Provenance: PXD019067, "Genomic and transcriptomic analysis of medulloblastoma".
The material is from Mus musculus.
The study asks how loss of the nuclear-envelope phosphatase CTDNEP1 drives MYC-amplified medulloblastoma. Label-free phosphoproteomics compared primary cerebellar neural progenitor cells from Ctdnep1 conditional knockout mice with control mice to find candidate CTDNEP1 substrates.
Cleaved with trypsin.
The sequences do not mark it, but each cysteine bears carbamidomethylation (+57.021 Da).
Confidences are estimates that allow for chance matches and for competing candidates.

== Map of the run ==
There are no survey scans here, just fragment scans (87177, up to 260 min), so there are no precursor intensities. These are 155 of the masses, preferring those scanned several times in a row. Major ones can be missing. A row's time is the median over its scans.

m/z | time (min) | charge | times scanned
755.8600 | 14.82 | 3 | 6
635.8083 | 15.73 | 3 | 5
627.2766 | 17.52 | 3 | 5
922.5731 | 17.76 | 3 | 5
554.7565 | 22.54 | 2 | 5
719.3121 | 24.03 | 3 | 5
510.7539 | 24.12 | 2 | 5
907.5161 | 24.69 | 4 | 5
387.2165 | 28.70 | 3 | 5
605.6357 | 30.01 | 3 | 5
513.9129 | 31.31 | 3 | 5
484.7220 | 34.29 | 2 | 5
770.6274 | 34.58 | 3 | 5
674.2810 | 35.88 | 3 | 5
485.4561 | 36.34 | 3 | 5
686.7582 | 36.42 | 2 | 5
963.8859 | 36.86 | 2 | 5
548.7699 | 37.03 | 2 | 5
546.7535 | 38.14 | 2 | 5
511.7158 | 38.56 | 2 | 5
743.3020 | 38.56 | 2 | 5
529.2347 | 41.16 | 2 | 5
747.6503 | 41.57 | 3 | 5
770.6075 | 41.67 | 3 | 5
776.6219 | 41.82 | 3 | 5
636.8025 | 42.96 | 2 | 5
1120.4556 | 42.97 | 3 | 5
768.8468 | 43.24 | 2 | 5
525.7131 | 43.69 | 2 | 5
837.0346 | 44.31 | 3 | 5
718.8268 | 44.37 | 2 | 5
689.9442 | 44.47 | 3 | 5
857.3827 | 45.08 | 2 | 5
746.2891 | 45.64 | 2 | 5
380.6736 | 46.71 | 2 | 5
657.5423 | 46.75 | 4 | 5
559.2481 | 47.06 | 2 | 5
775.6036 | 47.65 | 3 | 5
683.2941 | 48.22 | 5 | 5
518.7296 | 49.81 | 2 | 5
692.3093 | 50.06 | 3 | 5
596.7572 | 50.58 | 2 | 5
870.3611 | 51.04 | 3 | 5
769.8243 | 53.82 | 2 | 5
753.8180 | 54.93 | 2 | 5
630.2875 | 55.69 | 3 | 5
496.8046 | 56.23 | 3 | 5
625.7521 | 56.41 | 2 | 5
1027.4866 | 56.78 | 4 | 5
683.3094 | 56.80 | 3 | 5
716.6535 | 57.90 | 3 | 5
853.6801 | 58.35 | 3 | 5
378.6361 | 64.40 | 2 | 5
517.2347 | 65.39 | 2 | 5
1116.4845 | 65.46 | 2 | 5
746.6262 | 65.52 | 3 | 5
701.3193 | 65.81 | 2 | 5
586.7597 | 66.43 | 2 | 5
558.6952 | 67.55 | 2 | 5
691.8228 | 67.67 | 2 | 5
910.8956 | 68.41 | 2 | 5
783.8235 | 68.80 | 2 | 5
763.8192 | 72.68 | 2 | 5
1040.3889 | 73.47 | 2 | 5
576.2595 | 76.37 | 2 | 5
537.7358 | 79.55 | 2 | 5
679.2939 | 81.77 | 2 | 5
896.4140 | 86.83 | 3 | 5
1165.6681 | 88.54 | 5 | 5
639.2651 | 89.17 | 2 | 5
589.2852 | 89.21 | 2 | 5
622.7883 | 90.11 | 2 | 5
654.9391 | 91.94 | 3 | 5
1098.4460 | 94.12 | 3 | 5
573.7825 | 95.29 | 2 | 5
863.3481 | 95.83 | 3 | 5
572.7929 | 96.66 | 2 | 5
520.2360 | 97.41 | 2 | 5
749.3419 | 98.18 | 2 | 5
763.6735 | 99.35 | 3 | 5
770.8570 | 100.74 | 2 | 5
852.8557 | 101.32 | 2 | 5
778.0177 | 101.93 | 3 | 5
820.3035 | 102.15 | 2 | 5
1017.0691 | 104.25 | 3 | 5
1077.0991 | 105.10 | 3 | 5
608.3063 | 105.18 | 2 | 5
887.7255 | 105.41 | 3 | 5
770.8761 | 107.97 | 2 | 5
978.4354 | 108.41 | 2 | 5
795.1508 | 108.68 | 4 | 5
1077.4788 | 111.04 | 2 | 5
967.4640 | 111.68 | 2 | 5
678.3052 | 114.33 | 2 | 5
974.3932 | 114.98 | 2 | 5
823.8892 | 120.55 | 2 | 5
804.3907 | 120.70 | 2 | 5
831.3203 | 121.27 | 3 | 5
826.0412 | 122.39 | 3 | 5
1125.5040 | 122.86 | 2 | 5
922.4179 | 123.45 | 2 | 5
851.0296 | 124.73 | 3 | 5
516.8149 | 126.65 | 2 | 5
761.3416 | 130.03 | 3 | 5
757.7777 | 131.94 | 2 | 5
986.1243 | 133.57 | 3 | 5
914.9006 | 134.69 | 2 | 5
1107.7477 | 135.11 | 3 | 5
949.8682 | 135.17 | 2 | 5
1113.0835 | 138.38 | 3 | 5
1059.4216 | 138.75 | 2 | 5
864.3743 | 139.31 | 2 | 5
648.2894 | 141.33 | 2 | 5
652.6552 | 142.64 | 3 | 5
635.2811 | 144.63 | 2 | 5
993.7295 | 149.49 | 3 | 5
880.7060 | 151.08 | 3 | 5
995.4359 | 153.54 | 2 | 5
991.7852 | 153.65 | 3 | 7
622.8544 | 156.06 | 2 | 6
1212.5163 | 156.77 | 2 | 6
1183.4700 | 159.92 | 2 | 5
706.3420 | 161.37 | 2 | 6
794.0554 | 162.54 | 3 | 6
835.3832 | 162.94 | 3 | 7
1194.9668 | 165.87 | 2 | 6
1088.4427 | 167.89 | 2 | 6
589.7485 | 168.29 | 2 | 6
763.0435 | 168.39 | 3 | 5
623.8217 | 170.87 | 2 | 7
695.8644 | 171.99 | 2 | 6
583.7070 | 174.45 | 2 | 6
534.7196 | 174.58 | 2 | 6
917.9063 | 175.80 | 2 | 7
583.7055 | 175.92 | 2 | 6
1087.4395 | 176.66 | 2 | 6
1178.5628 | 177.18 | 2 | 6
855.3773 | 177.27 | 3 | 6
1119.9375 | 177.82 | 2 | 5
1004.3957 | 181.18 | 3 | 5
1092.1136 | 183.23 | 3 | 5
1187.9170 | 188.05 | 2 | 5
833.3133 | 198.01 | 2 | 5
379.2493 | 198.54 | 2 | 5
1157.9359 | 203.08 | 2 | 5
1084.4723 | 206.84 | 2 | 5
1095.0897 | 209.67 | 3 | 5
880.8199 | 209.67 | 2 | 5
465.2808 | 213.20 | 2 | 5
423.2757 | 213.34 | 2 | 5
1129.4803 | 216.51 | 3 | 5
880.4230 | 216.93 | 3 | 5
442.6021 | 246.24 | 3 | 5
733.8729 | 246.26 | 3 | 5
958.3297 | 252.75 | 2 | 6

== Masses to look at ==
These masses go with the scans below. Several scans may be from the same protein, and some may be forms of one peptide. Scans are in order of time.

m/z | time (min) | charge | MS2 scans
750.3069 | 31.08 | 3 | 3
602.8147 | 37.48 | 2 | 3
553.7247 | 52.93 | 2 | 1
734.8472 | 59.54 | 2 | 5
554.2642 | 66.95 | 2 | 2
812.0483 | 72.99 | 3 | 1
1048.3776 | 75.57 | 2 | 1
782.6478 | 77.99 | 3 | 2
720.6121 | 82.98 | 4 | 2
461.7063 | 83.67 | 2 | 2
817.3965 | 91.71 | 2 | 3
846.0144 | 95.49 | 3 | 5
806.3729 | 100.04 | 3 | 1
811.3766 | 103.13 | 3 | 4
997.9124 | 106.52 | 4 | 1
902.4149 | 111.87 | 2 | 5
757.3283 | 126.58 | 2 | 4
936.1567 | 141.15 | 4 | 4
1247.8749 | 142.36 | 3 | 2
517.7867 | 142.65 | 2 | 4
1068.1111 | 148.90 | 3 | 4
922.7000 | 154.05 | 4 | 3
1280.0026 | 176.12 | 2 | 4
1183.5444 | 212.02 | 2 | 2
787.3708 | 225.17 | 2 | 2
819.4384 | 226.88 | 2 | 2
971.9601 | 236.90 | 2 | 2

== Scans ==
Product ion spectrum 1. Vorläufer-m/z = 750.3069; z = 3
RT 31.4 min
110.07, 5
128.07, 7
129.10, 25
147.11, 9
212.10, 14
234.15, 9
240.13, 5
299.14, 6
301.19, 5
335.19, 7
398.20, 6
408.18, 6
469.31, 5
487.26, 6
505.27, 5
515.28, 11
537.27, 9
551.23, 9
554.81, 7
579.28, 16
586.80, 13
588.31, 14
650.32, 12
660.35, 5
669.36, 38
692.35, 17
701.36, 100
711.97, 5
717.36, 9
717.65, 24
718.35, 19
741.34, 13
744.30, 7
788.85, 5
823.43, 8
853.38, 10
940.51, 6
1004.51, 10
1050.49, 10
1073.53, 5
Fragment matches:
- 487.26: y4
- 551.23: b10-H3PO4++
- 588.31: y5
- 717.65: p-H3PO4+++
- 744.30: p-H2O+++
- 788.85: y14-H3PO4++
- 853.38: y15-H3PO4++
- 1050.49: y9
Possible sequences:
  DSDKEDGRES[+79.9663]PSYDTPSQR (high, 90%)

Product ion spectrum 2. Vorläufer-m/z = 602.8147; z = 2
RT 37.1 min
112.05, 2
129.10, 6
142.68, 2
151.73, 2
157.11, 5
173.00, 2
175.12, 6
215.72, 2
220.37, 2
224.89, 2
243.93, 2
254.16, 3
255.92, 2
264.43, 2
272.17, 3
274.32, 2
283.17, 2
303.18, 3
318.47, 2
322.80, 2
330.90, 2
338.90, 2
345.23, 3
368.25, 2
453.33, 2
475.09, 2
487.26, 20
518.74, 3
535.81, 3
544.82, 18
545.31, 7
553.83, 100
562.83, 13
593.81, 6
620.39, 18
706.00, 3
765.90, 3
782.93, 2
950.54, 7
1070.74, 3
Fragment matches:
- 157.11: y1-H2O
- 175.12: y1
- 254.16: b2
- 303.18: y2
- 487.26: y4
- 553.83: p-H3PO4++
- 593.81: p-H2O++
- 620.39: b6-H3PO4
- 950.54: y9-H3PO4
Possible sequences:
  RPLIAS[+79.9663]PSQR (very high, 99%)

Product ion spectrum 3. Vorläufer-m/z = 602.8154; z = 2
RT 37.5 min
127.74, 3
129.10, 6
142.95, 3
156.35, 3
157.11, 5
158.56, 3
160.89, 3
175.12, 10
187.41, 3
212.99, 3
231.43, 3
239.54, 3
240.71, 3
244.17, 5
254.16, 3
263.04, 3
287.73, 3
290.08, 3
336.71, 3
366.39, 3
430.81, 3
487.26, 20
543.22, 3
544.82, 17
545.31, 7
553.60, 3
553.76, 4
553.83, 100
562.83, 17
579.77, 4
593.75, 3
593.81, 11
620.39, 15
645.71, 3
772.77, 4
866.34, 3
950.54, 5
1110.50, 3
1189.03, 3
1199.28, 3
The same precursor as scan 2 and at about the same time. The peaks in common include that scan's b2, y1 and y4.
Fragment matches:
- 157.11: y1-H2O
- 175.12: y1
- 254.16: b2
- 487.26: y4
- 553.83: p-H3PO4++
- 593.81: p-H2O++
- 620.39: b6-H3PO4
- 950.54: y9-H3PO4
Possible sequences:
  RPLIAS[+79.9663]PSQR (high, 90%)

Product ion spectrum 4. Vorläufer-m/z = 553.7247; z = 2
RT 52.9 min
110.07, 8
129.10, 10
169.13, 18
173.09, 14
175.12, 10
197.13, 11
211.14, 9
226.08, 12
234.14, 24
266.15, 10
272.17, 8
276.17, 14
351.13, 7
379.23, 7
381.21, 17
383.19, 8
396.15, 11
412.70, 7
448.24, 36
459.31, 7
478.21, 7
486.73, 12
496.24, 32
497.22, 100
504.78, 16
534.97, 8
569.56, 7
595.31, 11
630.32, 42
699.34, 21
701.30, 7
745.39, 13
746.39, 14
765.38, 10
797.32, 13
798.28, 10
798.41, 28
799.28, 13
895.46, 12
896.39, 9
Fragment matches:
- 129.10: y1-H2O
- 226.08: b2-H2O
- 234.14: y2
- 381.21: y3
- 383.19: y7-H3PO4++
- 496.24: y4
- 595.31: y5
- 765.38: y7-H3PO4
Possible sequences:
  ENS[+79.9663]TVDFSK (moderate, 75%)
  ENST[+79.9663]VDFSK (very low, 25%)
Too few site-determining ions to place the modification firmly.

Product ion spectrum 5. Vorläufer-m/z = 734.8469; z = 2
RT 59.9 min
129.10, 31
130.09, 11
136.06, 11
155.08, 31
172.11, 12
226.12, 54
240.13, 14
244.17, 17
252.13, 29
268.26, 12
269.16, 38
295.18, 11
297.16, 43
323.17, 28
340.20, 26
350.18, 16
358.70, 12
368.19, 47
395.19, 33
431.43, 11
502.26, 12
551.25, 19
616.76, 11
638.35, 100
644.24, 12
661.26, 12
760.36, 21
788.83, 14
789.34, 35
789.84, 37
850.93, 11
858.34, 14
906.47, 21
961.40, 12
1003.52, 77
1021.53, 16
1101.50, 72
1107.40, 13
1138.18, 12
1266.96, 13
Fragment matches:
- 129.10: y1-H2O
- 130.09: y1-NH3
- 155.08: b2
- 226.12: b3
- 240.13: internal-PAA
- 244.17: y2
- 269.16: a4
- 297.16: b4
- 340.20: a5
- 350.18: b5-H2O
- 368.19: b5
- 395.19: internal-PPAE
- 502.26: y11-H3PO4++
- 551.25: y11++
- 638.35: y6
- 906.47: y10-H3PO4
- 1003.52: y11-H3PO4
- 1101.50: y11
Possible sequences:
  GPAAAPGAAS[+79.9663]PPAEPK (high, 90%)

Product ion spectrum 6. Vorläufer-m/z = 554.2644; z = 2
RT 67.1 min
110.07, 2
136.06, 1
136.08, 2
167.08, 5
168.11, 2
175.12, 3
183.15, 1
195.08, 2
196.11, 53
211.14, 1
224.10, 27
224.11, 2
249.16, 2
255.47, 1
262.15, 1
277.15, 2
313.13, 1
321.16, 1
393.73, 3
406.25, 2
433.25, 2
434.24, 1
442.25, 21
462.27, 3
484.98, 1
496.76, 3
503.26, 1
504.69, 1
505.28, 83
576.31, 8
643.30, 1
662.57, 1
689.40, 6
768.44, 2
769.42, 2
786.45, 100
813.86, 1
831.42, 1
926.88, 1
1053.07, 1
Fragment matches:
- 175.12: y1
- 183.15: internal-PI-CO
- 211.14: internal-PI
- 224.10: b3-H3PO4
- 262.15: y2
- 321.16: b4-H3PO4
- 393.73: y7++
- 433.25: y8-H2O++
- 434.24: b5-H3PO4
- 442.25: y8++
- 462.27: y4
- 505.28: p-H3PO4++
- 576.31: y5
- 689.40: y6
- 768.44: y7-H2O
- 769.42: y7-NH3
- 786.45: y7
Possible sequences:
  GS[+79.9663]PPINSLSR (very high, 99%)

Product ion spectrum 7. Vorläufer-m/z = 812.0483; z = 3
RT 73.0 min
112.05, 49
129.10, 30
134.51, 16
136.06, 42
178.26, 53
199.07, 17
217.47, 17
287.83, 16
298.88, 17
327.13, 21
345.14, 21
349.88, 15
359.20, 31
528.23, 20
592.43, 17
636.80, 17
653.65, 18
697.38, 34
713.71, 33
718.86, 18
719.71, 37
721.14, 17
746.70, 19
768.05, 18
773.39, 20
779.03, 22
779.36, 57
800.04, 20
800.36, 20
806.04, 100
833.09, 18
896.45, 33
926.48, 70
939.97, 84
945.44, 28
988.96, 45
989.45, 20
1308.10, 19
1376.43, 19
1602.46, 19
Fragment matches:
- 199.07: b2-NH3
- 327.13: b3-H2O
- 345.14: b3
- 528.23: b5-NH3
- 697.38: y12++
- 806.04: p-H2O+++
- 896.45: y16-H3PO4++
- 926.48: y8
- 939.97: y17-H3PO4++
- 945.44: y16++
- 988.96: y17++
- 989.45: b18-NH3++
Possible sequences:
  QSELSAEES[+79.9663]PEKLGTSQLHQR (high, 90%)

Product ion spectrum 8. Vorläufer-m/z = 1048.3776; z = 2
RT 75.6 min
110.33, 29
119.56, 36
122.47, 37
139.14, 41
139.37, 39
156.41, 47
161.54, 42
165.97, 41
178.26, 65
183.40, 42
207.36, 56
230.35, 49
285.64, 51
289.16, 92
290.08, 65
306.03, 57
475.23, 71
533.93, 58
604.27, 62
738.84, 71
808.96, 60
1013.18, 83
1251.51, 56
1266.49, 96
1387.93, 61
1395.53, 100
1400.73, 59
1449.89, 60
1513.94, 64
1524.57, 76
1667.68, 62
Fragment matches:
- 289.16: y3
- 475.23: y5
- 604.27: y6
- 1266.49: y12-H3PO4
- 1395.53: y13-H3PO4
- 1524.57: y14-H3PO4
Possible sequences:
  IACEEEFSDS[+79.9663]DEEGEGGR (low, 45%)
  IACEEEFS[+79.9663]DSDEEGEGGR (low, 45%)
Too few site-determining ions to place the modification firmly.

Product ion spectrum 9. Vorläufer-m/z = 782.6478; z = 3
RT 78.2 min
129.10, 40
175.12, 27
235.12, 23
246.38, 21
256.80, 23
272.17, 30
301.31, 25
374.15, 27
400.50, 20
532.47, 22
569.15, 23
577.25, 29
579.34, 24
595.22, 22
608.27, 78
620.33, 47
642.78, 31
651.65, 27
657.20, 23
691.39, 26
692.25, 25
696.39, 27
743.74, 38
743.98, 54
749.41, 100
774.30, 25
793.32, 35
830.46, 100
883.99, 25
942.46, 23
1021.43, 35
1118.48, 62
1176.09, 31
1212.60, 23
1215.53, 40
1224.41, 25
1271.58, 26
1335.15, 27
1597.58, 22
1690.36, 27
Fragment matches:
- 129.10: y1-H2O
- 374.15: b4
- 577.25: y5
- 608.27: y11++
- 642.78: y12-H3PO4++
- 793.32: y7
- 1021.43: y9
- 1118.48: y10
- 1215.53: y11
Possible sequences:
  GCGVKT[+79.9663]PPSS[+79.9663]PPEVSEDEDAK (high, 85%)
  none of these (very low, 15%)

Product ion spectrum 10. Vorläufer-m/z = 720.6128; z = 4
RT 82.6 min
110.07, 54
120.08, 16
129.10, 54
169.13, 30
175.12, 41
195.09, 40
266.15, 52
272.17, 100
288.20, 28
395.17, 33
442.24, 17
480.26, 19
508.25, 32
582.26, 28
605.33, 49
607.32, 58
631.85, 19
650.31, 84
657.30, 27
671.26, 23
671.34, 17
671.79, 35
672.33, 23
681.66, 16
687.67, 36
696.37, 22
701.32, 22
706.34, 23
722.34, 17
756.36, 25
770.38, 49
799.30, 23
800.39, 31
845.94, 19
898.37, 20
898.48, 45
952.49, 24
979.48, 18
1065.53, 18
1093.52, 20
Fragment matches:
- 120.08: Imm-F
- 129.10: y1-H2O
- 979.48: y8
- 1093.52: y9
Possible sequences:
  VTRPNTS[+79.9663]PEKPVSVTINFEDEPSKK (very low, 35%)
  VTRPNT[+79.9663]SPEKPVSVTINFEDEPSKK (very low, 10%)
  VTRPNTSPEKPVS[+79.9663]VTINFEDEPSKK (very low, 5%)
  VT[+79.9663]RPNTSPEKPVSVTINFEDEPSKK (very low, 5%)
  none of these (low, 45%)
Too few site-determining ions to place the modification firmly.

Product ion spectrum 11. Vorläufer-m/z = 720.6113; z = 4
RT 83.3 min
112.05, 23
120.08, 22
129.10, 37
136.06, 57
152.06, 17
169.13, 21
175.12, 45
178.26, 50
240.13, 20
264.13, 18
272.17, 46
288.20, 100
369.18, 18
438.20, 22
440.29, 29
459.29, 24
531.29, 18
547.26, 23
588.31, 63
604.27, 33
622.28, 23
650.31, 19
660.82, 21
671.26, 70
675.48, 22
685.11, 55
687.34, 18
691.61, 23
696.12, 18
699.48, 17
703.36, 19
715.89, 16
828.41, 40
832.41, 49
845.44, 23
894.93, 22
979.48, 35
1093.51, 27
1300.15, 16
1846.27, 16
Fragment matches:
- 120.08: Imm-F
- 129.10: y1-H2O
- 459.29: y4
- 547.26: y9++
- 696.12: p-H3PO4++++
- 703.36: y6
- 828.41: b15-H2O++
- 832.41: y7
- 845.44: y15++
- 979.48: y8
- 1093.51: y9
Possible sequences:
  VTRPNTS[+79.9663]PEKPVSVTINFEDEPSKK (moderate, 65%)
  VTRPNT[+79.9663]SPEKPVSVTINFEDEPSKK (very low, 15%)
  VT[+79.9663]RPNTSPEKPVSVTINFEDEPSKK (very low, 10%)
Too few site-determining ions to place the modification firmly.

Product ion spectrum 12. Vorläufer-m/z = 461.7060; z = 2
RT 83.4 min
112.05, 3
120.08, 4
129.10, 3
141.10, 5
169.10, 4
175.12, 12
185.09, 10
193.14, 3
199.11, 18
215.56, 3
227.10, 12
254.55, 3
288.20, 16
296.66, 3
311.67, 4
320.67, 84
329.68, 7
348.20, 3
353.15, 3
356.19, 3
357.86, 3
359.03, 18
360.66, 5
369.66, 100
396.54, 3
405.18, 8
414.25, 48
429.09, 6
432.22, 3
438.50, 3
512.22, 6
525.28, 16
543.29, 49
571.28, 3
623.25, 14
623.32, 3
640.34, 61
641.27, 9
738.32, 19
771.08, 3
Fragment matches:
- 141.10: internal-AP-CO
- 169.10: internal-AP
- 175.12: y1
- 185.09: b2
- 199.11: internal-PE-CO
- 227.10: internal-PE
- 288.20: y2
- 320.67: y6-H3PO4++
- 356.19: y7-H3PO4++
- 360.66: y6-H2O++
- 369.66: y6++
- 405.18: y7++
- 414.25: y4-H3PO4
- 512.22: y4
- 543.29: y5-H3PO4
- 623.25: y5-H2O
- 640.34: y6-H3PO4
- 641.27: y5
- 738.32: y6
Possible sequences:
  [+42.0106]-AAPEGS[+79.9663]LR (very high, 99%)

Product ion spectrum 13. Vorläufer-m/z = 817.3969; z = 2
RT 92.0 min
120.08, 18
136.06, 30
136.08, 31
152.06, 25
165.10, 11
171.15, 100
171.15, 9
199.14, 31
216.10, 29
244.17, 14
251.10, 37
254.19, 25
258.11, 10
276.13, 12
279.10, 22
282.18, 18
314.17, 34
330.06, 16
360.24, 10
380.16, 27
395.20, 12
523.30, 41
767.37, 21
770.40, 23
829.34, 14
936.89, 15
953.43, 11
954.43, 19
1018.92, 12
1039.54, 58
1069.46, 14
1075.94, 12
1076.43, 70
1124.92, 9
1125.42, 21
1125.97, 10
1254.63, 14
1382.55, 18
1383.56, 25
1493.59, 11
Fragment matches:
- 244.17: y2
- 282.18: b3-H3PO4
- 380.16: b3
- 770.40: y7
- 1039.54: y10
- 1254.63: y12
Possible sequences:
  S[+79.9663]LVSQPTAPNSEVPK (high, 90%)

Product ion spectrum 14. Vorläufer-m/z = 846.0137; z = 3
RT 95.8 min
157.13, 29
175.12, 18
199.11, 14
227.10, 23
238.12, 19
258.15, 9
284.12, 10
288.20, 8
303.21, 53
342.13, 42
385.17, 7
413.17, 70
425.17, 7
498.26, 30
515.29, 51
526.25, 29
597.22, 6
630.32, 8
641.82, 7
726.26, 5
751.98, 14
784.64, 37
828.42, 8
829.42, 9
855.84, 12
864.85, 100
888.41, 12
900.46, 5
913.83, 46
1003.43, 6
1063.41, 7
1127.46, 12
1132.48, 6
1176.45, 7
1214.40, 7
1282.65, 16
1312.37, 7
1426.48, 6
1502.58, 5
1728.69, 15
Fragment matches:
- 157.13: a2
- 175.12: y1
- 199.11: internal-PE-CO
- 227.10: internal-PE
- 258.15: y4++
- 303.21: y2
- 342.13: internal-PED
- 413.17: internal-PEDA
- 498.26: a5
- 515.29: y4
- 526.25: b5
- 630.32: y5
- 784.64: y20+++
- 864.85: y15-H3PO4++
- 888.41: y7
- 913.83: y15++
- 1003.43: y8
- 1063.41: y18++
- 1127.46: y20-H3PO4++
- 1132.48: y9
- 1176.45: y20++
- 1502.58: y13-H3PO4
- 1728.69: y15-H3PO4
Possible sequences:
  AIPEDAIPEES[+79.9663]GDEDEEDPDKR (very high, 99%)

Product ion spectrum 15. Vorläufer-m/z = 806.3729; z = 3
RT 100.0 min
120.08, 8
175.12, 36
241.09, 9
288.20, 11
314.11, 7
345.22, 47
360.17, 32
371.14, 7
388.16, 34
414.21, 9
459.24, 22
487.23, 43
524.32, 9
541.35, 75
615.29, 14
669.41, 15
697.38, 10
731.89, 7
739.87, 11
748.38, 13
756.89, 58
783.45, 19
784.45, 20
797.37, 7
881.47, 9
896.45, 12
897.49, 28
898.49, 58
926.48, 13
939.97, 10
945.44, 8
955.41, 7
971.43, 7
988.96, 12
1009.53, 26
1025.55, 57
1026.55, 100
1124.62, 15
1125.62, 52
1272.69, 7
Relative to scan 7, the neutral mass is about 17.03 Da lighter. Shared peaks include that scan's y8, y12++, y16++ and y17++.
Fragment matches:
- 175.12: y1
- 697.38: y12++
- 731.89: y13-H3PO4++
- 896.45: y16-H3PO4++
- 926.48: y8
- 939.97: y17-H3PO4++
- 945.44: y16++
- 988.96: y17++
Possible sequences:
  [-17.0265]-QSELSAEES[+79.9663]PEKLGTSQLHQR (high, 90%)

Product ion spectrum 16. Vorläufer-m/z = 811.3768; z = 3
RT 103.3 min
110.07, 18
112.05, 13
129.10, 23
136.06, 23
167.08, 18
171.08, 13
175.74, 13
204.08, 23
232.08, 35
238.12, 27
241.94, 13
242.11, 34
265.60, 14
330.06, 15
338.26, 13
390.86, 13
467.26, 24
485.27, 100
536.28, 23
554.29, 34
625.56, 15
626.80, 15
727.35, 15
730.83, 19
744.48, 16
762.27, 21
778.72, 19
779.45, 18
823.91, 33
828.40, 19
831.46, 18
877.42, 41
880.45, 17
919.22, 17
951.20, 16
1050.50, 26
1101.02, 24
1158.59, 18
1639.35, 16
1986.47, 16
Fragment matches:
- 110.07: Imm-H
- 129.10: y1-H2O
- 204.08: a2
- 232.08: b2
- 242.11: internal-PGS
- 467.26: y5-H2O
- 485.27: y5
- 554.29: y6-H3PO4
- 727.35: b7-H2O
- 778.72: p-H3PO4+++
- 779.45: y8-H3PO4
- 823.91: y16-H3PO4++
- 877.42: y8
- 880.45: y17-H3PO4++
- 1050.50: y19++
- 1101.02: y20++
- 1158.59: y11
Possible sequences:
  ACTLELGPHQS[+79.9663]PALPKS[+79.9663]PPGSK (high, 85%)
  none of these (very low, 15%)

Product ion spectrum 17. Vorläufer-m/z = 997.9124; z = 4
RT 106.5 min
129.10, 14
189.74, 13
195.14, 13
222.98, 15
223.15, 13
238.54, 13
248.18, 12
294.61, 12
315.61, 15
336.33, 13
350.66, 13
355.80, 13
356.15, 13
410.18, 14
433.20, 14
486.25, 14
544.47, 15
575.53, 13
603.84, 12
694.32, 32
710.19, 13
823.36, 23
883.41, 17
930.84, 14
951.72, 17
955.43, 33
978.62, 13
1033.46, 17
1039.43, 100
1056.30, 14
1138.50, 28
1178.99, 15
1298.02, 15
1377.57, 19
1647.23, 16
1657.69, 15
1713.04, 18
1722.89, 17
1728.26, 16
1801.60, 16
Fragment matches:
- 356.15: internal-EEP
- 433.20: y3
- 694.32: y5
- 823.36: y6
- 883.41: b7
- 955.43: b17++
- 1033.46: b19-H3PO4++
- 1039.43: y8
- 1138.50: y9
Possible sequences:
  LREEEPEESEPAAHSFASS[+79.9663]EADDQEVSEENFEER (very low, 30%)
  LREEEPEESEPAAHSFAS[+79.9663]SEADDQEVSEENFEER (very low, 20%)
  LREEEPEESEPAAHS[+79.9663]FASSEADDQEVSEENFEER (very low, 5%)
  none of these (low, 45%)
Too few site-determining ions to place the modification firmly.

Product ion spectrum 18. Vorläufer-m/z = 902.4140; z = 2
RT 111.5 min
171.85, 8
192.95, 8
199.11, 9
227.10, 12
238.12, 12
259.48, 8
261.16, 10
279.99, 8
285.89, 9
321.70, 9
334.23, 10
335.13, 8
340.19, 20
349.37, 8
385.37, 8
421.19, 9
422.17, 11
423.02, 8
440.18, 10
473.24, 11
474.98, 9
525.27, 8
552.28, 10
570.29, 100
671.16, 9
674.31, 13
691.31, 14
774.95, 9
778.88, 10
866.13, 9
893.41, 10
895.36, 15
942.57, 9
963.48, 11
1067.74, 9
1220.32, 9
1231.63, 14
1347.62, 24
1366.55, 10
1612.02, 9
Fragment matches:
- 199.11: internal-PT
- 227.10: internal-PE
- 261.16: y2
- 340.19: internal-PEL
- 440.18: b5-NH3
- 473.24: y4
- 552.28: y5-H2O
- 570.29: y5
- 674.31: y12++
- 893.41: p-H2O++
- 895.36: y8
- 963.48: b10-NH3
- 1347.62: y12
Possible sequences:
  SNGPTPELLASS[+79.9663]PPDNK (moderate, 80%)
  SNGPTPELLAS[+79.9663]SPPDNK (very low, 10%)
Too few site-determining ions to place the modification firmly.

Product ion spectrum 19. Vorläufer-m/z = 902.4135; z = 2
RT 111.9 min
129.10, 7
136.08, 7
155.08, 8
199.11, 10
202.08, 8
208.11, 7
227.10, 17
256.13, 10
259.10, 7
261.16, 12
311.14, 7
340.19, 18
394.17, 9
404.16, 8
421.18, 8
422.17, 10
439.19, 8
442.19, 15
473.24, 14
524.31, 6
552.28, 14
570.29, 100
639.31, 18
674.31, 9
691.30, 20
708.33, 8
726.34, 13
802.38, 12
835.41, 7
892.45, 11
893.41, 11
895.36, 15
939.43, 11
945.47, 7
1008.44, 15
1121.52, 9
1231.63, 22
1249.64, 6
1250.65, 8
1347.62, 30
Fragment matches:
- 129.10: y1-H2O
- 155.08: internal-GP
- 199.11: internal-PT
- 202.08: b2
- 227.10: internal-PE
- 256.13: internal-GPT
- 259.10: b3
- 261.16: y2
- 340.19: internal-PEL
- 439.19: b5-H2O
- 473.24: y4
- 524.31: internal-PELLA
- 552.28: y5-H2O
- 570.29: y5
- 639.31: y6-H3PO4
- 674.31: y12++
- 726.34: y7-H3PO4
- 893.41: p-H2O++
- 895.36: y8
- 1008.44: y9
- 1121.52: y10
- 1249.64: y12-H3PO4
- 1250.65: y12-H3PO4 iso1
- 1347.62: y12
Possible sequences:
  SNGPTPELLASS[+79.9663]PPDNK (very high, 98%)

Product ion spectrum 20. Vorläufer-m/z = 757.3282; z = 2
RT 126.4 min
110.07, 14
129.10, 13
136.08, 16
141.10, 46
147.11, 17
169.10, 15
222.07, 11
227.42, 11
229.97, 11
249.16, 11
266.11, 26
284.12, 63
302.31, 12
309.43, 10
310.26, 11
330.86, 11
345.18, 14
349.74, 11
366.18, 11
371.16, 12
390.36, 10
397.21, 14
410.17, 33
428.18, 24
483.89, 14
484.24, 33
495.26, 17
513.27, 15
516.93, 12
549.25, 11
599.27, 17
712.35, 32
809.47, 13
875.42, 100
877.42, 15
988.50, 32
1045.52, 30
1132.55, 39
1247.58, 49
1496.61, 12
Fragment matches:
- 129.10: y1-H2O
- 136.08: Imm-Y
- 147.11: y1
- 169.10: b2-H3PO4
- 284.12: b3-H3PO4
- 371.16: b4-H3PO4
- 397.21: y3
- 428.18: b5-H3PO4
- 484.24: y4
- 599.27: y5
- 712.35: y6
- 875.42: y7
- 988.50: y8
- 1045.52: y9
- 1132.55: y10
- 1247.58: y11
Possible sequences:
  S[+79.9663]VDSGIYLDSSYK (very high, 99%)

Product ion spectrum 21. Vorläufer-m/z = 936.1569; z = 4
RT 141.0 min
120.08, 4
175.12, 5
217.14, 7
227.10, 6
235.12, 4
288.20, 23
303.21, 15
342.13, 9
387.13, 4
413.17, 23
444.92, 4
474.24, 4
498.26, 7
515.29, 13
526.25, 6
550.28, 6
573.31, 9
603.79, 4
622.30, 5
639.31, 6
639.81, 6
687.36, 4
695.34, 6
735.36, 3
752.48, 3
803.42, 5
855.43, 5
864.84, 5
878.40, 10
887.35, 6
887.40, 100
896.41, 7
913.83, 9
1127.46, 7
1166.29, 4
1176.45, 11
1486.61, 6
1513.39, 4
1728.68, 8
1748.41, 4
Compared with scan 14, this peptide measures about 1205.58 Da heavier. Shared peaks include scan 14's y1, y2, y4, y15++ and y20++.
Fragment matches:
- 175.12: y1
- 217.14: a2
- 303.21: y2
- 342.13: internal-PED
- 413.17: internal-PEDA
- 515.29: y4
- 526.25: internal-PEDAI
- 550.28: b5
- 603.79: b11++
- 639.31: b12++
- 639.81: b12++ iso1
- 803.42: b8
- 864.84: y15-H3PO4++
- 913.83: y15++
- 1127.46: y20-H3PO4++
- 1176.45: y20++
- 1728.68: y15-H3PO4
Possible sequences:
  MLPHAPGVQM[+15.9949]QAIPEDAIPEES[+79.9663]GDEDEEDPDKR (high, 90%)

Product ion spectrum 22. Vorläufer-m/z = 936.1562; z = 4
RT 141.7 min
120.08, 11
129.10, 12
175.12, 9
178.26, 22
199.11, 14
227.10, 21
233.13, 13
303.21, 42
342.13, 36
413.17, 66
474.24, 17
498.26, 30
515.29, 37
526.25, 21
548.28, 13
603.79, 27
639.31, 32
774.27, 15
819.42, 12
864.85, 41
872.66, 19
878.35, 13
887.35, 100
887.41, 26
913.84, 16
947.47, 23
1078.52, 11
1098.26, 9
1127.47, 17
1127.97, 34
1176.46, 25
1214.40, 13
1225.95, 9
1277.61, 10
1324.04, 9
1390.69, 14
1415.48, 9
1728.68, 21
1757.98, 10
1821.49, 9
Same precursor as scan 21. A modification may sit on another residue here, which would move the fragments between the two sites. The peaks in common include that scan's b11++, b12++, y1, y2, y4, y15++ and y20++.
Fragment matches:
- 175.12: y1
- 199.11: internal-PE-CO
- 227.10: internal-PE
- 233.13: a2
- 303.21: y2
- 342.13: internal-PED
- 413.17: internal-PEDA
- 474.24: b9++
- 515.29: y4
- 526.25: internal-PEDAI
- 603.79: b11++
- 639.31: b12++
- 819.42: b8
- 864.85: y15-H3PO4++
- 913.84: y15++
- 947.47: b9
- 1078.52: b10
- 1127.47: y20-H3PO4++
- 1127.97: y20-H3PO4++ iso1
- 1176.46: y20++
- 1277.61: b12
- 1324.04: y23-NH3++
- 1390.69: b13
- 1728.68: y15-H3PO4
Possible sequences:
  M[+15.9949]LPHAPGVQMQAIPEDAIPEES[+79.9663]GDEDEEDPDKR (high, 90%)

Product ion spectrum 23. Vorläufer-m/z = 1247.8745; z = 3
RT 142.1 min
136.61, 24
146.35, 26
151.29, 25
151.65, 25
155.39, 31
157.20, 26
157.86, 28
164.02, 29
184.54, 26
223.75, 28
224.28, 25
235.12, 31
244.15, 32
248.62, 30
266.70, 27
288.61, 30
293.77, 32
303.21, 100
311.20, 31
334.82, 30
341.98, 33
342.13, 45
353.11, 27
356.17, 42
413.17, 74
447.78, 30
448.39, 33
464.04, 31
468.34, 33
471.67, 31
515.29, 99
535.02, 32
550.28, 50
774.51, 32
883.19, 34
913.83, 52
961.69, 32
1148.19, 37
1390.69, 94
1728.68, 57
The same neutral mass as scan 21, in a different charge state. The peaks in common include scan 21's b5, y2, y4 and y15++.
Fragment matches:
- 303.21: y2
- 342.13: internal-PED
- 413.17: internal-PEDA
- 515.29: y4
- 550.28: b5
- 913.83: y15++
- 1390.69: b13
- 1728.68: y15-H3PO4
Possible sequences:
  MLPHAPGVQM[+15.9949]QAIPEDAIPEES[+79.9663]GDEDEEDPDKR (low, 60%)
  none of these (low, 40%)

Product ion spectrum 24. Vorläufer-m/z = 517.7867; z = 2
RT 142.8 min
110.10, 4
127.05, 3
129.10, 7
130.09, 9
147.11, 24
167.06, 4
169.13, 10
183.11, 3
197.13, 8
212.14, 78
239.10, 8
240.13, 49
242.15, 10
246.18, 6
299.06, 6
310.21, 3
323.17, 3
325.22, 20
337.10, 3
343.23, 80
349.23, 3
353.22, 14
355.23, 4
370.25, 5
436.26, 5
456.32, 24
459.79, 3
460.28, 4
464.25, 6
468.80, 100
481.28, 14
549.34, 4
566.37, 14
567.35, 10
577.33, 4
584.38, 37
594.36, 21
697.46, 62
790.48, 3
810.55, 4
Fragment matches:
- 127.05: b2-H3PO4
- 129.10: y1-H2O
- 130.09: y1-NH3
- 147.11: y1
- 169.13: internal-PV-CO
- 197.13: internal-PV
- 240.13: b3-H3PO4
- 242.15: internal-LQ
- 246.18: y2
- 310.21: internal-IPV
- 325.22: y3-H2O
- 343.23: y3
- 349.23: y6++
- 353.22: b4-H3PO4
- 355.23: internal-LLQ
- 456.32: y4
- 468.80: p-H3PO4++
- 481.28: b5-H3PO4
- 567.35: y5-NH3
- 584.38: y5
- 594.36: b6-H3PO4
- 697.46: y6
- 790.48: b8-H3PO4
- 810.55: y7
Possible sequences:
  GS[+79.9663]LLQIPVK (very high, 99%)

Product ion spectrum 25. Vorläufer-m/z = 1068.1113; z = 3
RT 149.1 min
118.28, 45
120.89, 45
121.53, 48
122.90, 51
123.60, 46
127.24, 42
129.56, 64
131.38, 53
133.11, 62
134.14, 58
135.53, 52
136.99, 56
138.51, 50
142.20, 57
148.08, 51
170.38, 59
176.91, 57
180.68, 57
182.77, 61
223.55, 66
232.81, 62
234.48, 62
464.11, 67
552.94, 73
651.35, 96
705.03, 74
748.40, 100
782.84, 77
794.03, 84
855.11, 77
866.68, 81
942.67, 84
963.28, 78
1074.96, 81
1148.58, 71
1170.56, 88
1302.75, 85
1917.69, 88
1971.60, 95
Fragment matches:
- 651.35: y5
- 748.40: y6
- 782.84: y13++
Possible sequences:
  LGEES[+79.9663]KEPLSDEDEEDNDDVEPISEFR (low, 45%)
  LGEESKEPLS[+79.9663]DEDEEDNDDVEPISEFR (very low, 15%)
  none of these (low, 40%)
Too few site-determining ions to place the modification firmly.

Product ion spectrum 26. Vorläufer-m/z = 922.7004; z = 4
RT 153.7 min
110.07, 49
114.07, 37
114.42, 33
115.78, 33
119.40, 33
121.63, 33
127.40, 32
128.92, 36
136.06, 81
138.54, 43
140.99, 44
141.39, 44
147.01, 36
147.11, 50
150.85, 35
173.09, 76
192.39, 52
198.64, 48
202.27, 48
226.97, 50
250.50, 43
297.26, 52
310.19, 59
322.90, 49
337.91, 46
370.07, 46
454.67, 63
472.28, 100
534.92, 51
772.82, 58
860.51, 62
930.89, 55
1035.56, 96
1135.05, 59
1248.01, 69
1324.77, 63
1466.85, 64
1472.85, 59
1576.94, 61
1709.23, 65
Fragment matches: -
Possible sequences: unknown

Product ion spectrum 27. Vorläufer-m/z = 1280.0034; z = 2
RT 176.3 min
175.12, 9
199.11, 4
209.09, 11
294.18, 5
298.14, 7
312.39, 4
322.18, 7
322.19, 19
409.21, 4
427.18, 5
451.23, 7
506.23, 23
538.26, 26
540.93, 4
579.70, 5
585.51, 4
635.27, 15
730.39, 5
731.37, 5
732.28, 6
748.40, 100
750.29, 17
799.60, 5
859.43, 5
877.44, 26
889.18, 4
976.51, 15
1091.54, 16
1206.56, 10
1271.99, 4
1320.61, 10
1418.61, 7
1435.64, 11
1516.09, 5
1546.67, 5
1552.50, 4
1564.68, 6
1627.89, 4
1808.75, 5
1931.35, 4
Fragment matches:
- 175.12: y1
- 199.11: a2
- 209.09: b2-H2O
- 322.18: b3-H2O
- 322.19: y2
- 409.21: b4-H3PO4
- 451.23: y3
- 538.26: y4
- 730.39: y6-H2O
- 731.37: y6-NH3
- 748.40: y6
- 859.43: y7-H2O
- 877.44: y7
- 976.51: y8
- 1091.54: y9
- 1206.56: y10
- 1320.61: y11
- 1418.61: y12-NH3
- 1435.64: y12
- 1546.67: y13-H2O
- 1564.68: y13
- 1808.75: y15
Possible sequences:
  EPLS[+79.9663]DEDEEDNDDVEPISEFR (very high, 99%)

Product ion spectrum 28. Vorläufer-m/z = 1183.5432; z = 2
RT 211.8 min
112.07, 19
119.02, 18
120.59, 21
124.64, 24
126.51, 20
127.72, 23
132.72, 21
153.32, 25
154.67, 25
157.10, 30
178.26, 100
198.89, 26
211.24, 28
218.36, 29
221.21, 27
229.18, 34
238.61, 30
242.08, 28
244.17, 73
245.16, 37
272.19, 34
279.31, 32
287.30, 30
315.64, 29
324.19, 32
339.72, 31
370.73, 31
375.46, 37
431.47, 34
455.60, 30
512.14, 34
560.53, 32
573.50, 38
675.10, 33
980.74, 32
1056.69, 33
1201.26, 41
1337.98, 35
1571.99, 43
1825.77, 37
Fragment matches: -
Possible sequences: no confident match

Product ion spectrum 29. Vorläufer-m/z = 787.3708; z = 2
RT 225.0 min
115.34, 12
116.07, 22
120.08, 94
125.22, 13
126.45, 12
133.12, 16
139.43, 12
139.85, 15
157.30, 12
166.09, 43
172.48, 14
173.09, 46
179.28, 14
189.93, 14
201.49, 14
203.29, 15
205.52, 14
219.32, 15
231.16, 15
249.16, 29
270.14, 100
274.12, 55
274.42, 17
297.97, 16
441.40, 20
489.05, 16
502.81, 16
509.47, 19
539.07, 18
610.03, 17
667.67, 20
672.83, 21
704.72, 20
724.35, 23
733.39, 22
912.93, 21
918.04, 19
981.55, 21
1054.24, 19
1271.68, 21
Fragment matches:
- 116.07: y1
- 173.09: y2
- 270.14: y3
- 274.12: b2
Possible sequences:
  SWLSPSVS[+79.9663]PPVSPGP (low, 55%)
  SWLSPSVSPPVS[+79.9663]PGP (very low, 25%)
  SWLS[+79.9663]PSVSPPVSPGP (very low, 5%)
  none of these (very low, 15%)
Too few site-determining ions to place the modification firmly.

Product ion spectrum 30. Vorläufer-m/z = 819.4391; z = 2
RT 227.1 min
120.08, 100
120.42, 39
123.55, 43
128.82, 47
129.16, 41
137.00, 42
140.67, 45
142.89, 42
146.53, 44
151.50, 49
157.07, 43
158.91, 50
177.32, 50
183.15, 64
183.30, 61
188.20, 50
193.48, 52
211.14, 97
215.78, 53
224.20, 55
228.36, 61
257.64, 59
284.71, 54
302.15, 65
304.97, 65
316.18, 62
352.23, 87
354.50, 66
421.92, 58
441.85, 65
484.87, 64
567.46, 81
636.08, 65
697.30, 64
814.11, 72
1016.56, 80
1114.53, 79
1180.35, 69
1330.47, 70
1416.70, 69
Fragment matches: -
Possible sequences: no reliable match

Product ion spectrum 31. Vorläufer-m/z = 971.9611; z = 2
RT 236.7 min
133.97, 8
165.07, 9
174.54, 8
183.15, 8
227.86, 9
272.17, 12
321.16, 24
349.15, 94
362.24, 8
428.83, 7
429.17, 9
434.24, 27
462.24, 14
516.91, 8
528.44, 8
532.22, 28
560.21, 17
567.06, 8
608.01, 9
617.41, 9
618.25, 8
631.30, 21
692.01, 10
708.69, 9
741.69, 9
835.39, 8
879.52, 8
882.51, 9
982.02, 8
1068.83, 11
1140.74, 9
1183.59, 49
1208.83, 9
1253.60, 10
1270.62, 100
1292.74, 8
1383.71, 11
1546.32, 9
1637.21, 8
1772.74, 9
Fragment matches:
- 165.07: b2-H2O
- 272.17: y2
- 349.15: b4-H3PO4
- 429.17: internal-NDQA
- 462.24: b5-H3PO4
- 532.22: a5
- 560.21: b5
- 631.30: y5
- 1183.59: y10
- 1253.60: y11-NH3
- 1270.62: y11
- 1383.71: y12
Possible sequences:
  [-17.0265]-QAS[+79.9663]PLISPLLNDQACPR (high, 90%)

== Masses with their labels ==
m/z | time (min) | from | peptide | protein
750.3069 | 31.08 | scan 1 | DSDKEDGRES[+79.9663]PSYDTPSQR | Slc4a7
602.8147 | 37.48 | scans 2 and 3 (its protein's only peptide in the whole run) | RPLIAS[+79.9663]PSQR | Uhrf1 (rests on one peptide)
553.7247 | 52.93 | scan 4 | ENS[+79.9663]TVDFSK (site uncertain) | Slc4a7 (or a close relative)
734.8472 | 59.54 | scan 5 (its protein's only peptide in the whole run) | GPAAAPGAAS[+79.9663]PPAEPK | Ubqln2 (rests on one peptide)
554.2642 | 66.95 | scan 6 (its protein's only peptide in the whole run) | GS[+79.9663]PPINSLSR | Slc45a4 (rests on one peptide)
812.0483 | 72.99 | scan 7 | QSELSAEES[+79.9663]PEKLGTSQLHQR | Ccdc93
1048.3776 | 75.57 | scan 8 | IACEEEFSDS[+79.9663]DEEGEGGR (site uncertain) | Hdac1
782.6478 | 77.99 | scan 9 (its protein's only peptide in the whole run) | GCGVKT[+79.9663]PPSS[+79.9663]PPEVSEDEDAK | Rbmx2 (rests on one peptide)
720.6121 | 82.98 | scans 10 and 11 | VTRPNTS[+79.9663]PEKPVSVTINFEDEPSKK (site uncertain) | Slc4a7
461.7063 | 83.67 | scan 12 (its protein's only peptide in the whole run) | [+42.0106]-AAPEGS[+79.9663]LR | Lmf1 (rests on one peptide)
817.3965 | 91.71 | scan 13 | S[+79.9663]LVSQPTAPNSEVPK | Farp1
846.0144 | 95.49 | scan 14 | AIPEDAIPEES[+79.9663]GDEDEEDPDKR | Hdac1
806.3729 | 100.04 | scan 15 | [-17.0265]-QSELSAEES[+79.9663]PEKLGTSQLHQR | Ccdc93
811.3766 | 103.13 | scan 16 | ACTLELGPHQS[+79.9663]PALPKS[+79.9663]PPGSK | Farp1
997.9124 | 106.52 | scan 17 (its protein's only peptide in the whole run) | LREEEPEESEPAAHSFASS[+79.9663]EADDQEVSEENFEER (only a guess) | Myt1, if the peptide is right (rests on one peptide)
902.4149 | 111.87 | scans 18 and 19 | SNGPTPELLASS[+79.9663]PPDNK | Farp1
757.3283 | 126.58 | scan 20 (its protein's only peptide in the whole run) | S[+79.9663]VDSGIYLDSSYK | Casp3 (rests on one peptide)
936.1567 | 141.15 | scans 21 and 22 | MLPHAPGVQM[+15.9949]QAIPEDAIPEES[+79.9663]GDEDEEDPDKR | Hdac1
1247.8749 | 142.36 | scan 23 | MLPHAPGVQM[+15.9949]QAIPEDAIPEES[+79.9663]GDEDEEDPDKR (uncertain) | Hdac1, if the peptide is right
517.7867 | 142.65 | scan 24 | GS[+79.9663]LLQIPVK | Slc4a7
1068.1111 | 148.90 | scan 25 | LGEES[+79.9663]KEPLSDEDEEDNDDVEPISEFR (only a guess) | Clns1a, if the peptide is right
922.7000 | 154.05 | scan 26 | unassigned | -
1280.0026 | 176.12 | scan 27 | EPLS[+79.9663]DEDEEDNDDVEPISEFR | Clns1a
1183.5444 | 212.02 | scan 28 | unassigned | -
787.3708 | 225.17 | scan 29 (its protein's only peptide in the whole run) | SWLSPSVS[+79.9663]PPVSPGP (site uncertain) | Mmachc (rests on one peptide)
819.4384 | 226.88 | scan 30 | unassigned | -
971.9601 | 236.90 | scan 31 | [-17.0265]-QAS[+79.9663]PLISPLLNDQACPR | Farp1

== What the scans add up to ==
- Scans 1, 4, 11 and 24: 4 peptides of Anion exchange protein (Slc4a7, I1VGT4). These scans cover residues 80-98, 286-294, 1076-1084 and 1119-1143 of its 1151 residues. 1 of the peptides could also come from a close relative. Scan 10 may belong here too.
- Scans 8, 14, 21 and 22: 3 peptides of Histone deacetylase 1 (Hdac1, O09106). These scans cover residues 372-404 and 414-431 of its 482 residues. Scan 23 may belong here too.
- Scans 13, 16, 18, 19 and 31: 4 peptides of FERM, ARHGEF and pleckstrin domain-containing protein 1 (Farp1, F8VPU2). These scans cover residues 373-387, 417-438, 510-526 and 864-880 of its 1048 residues.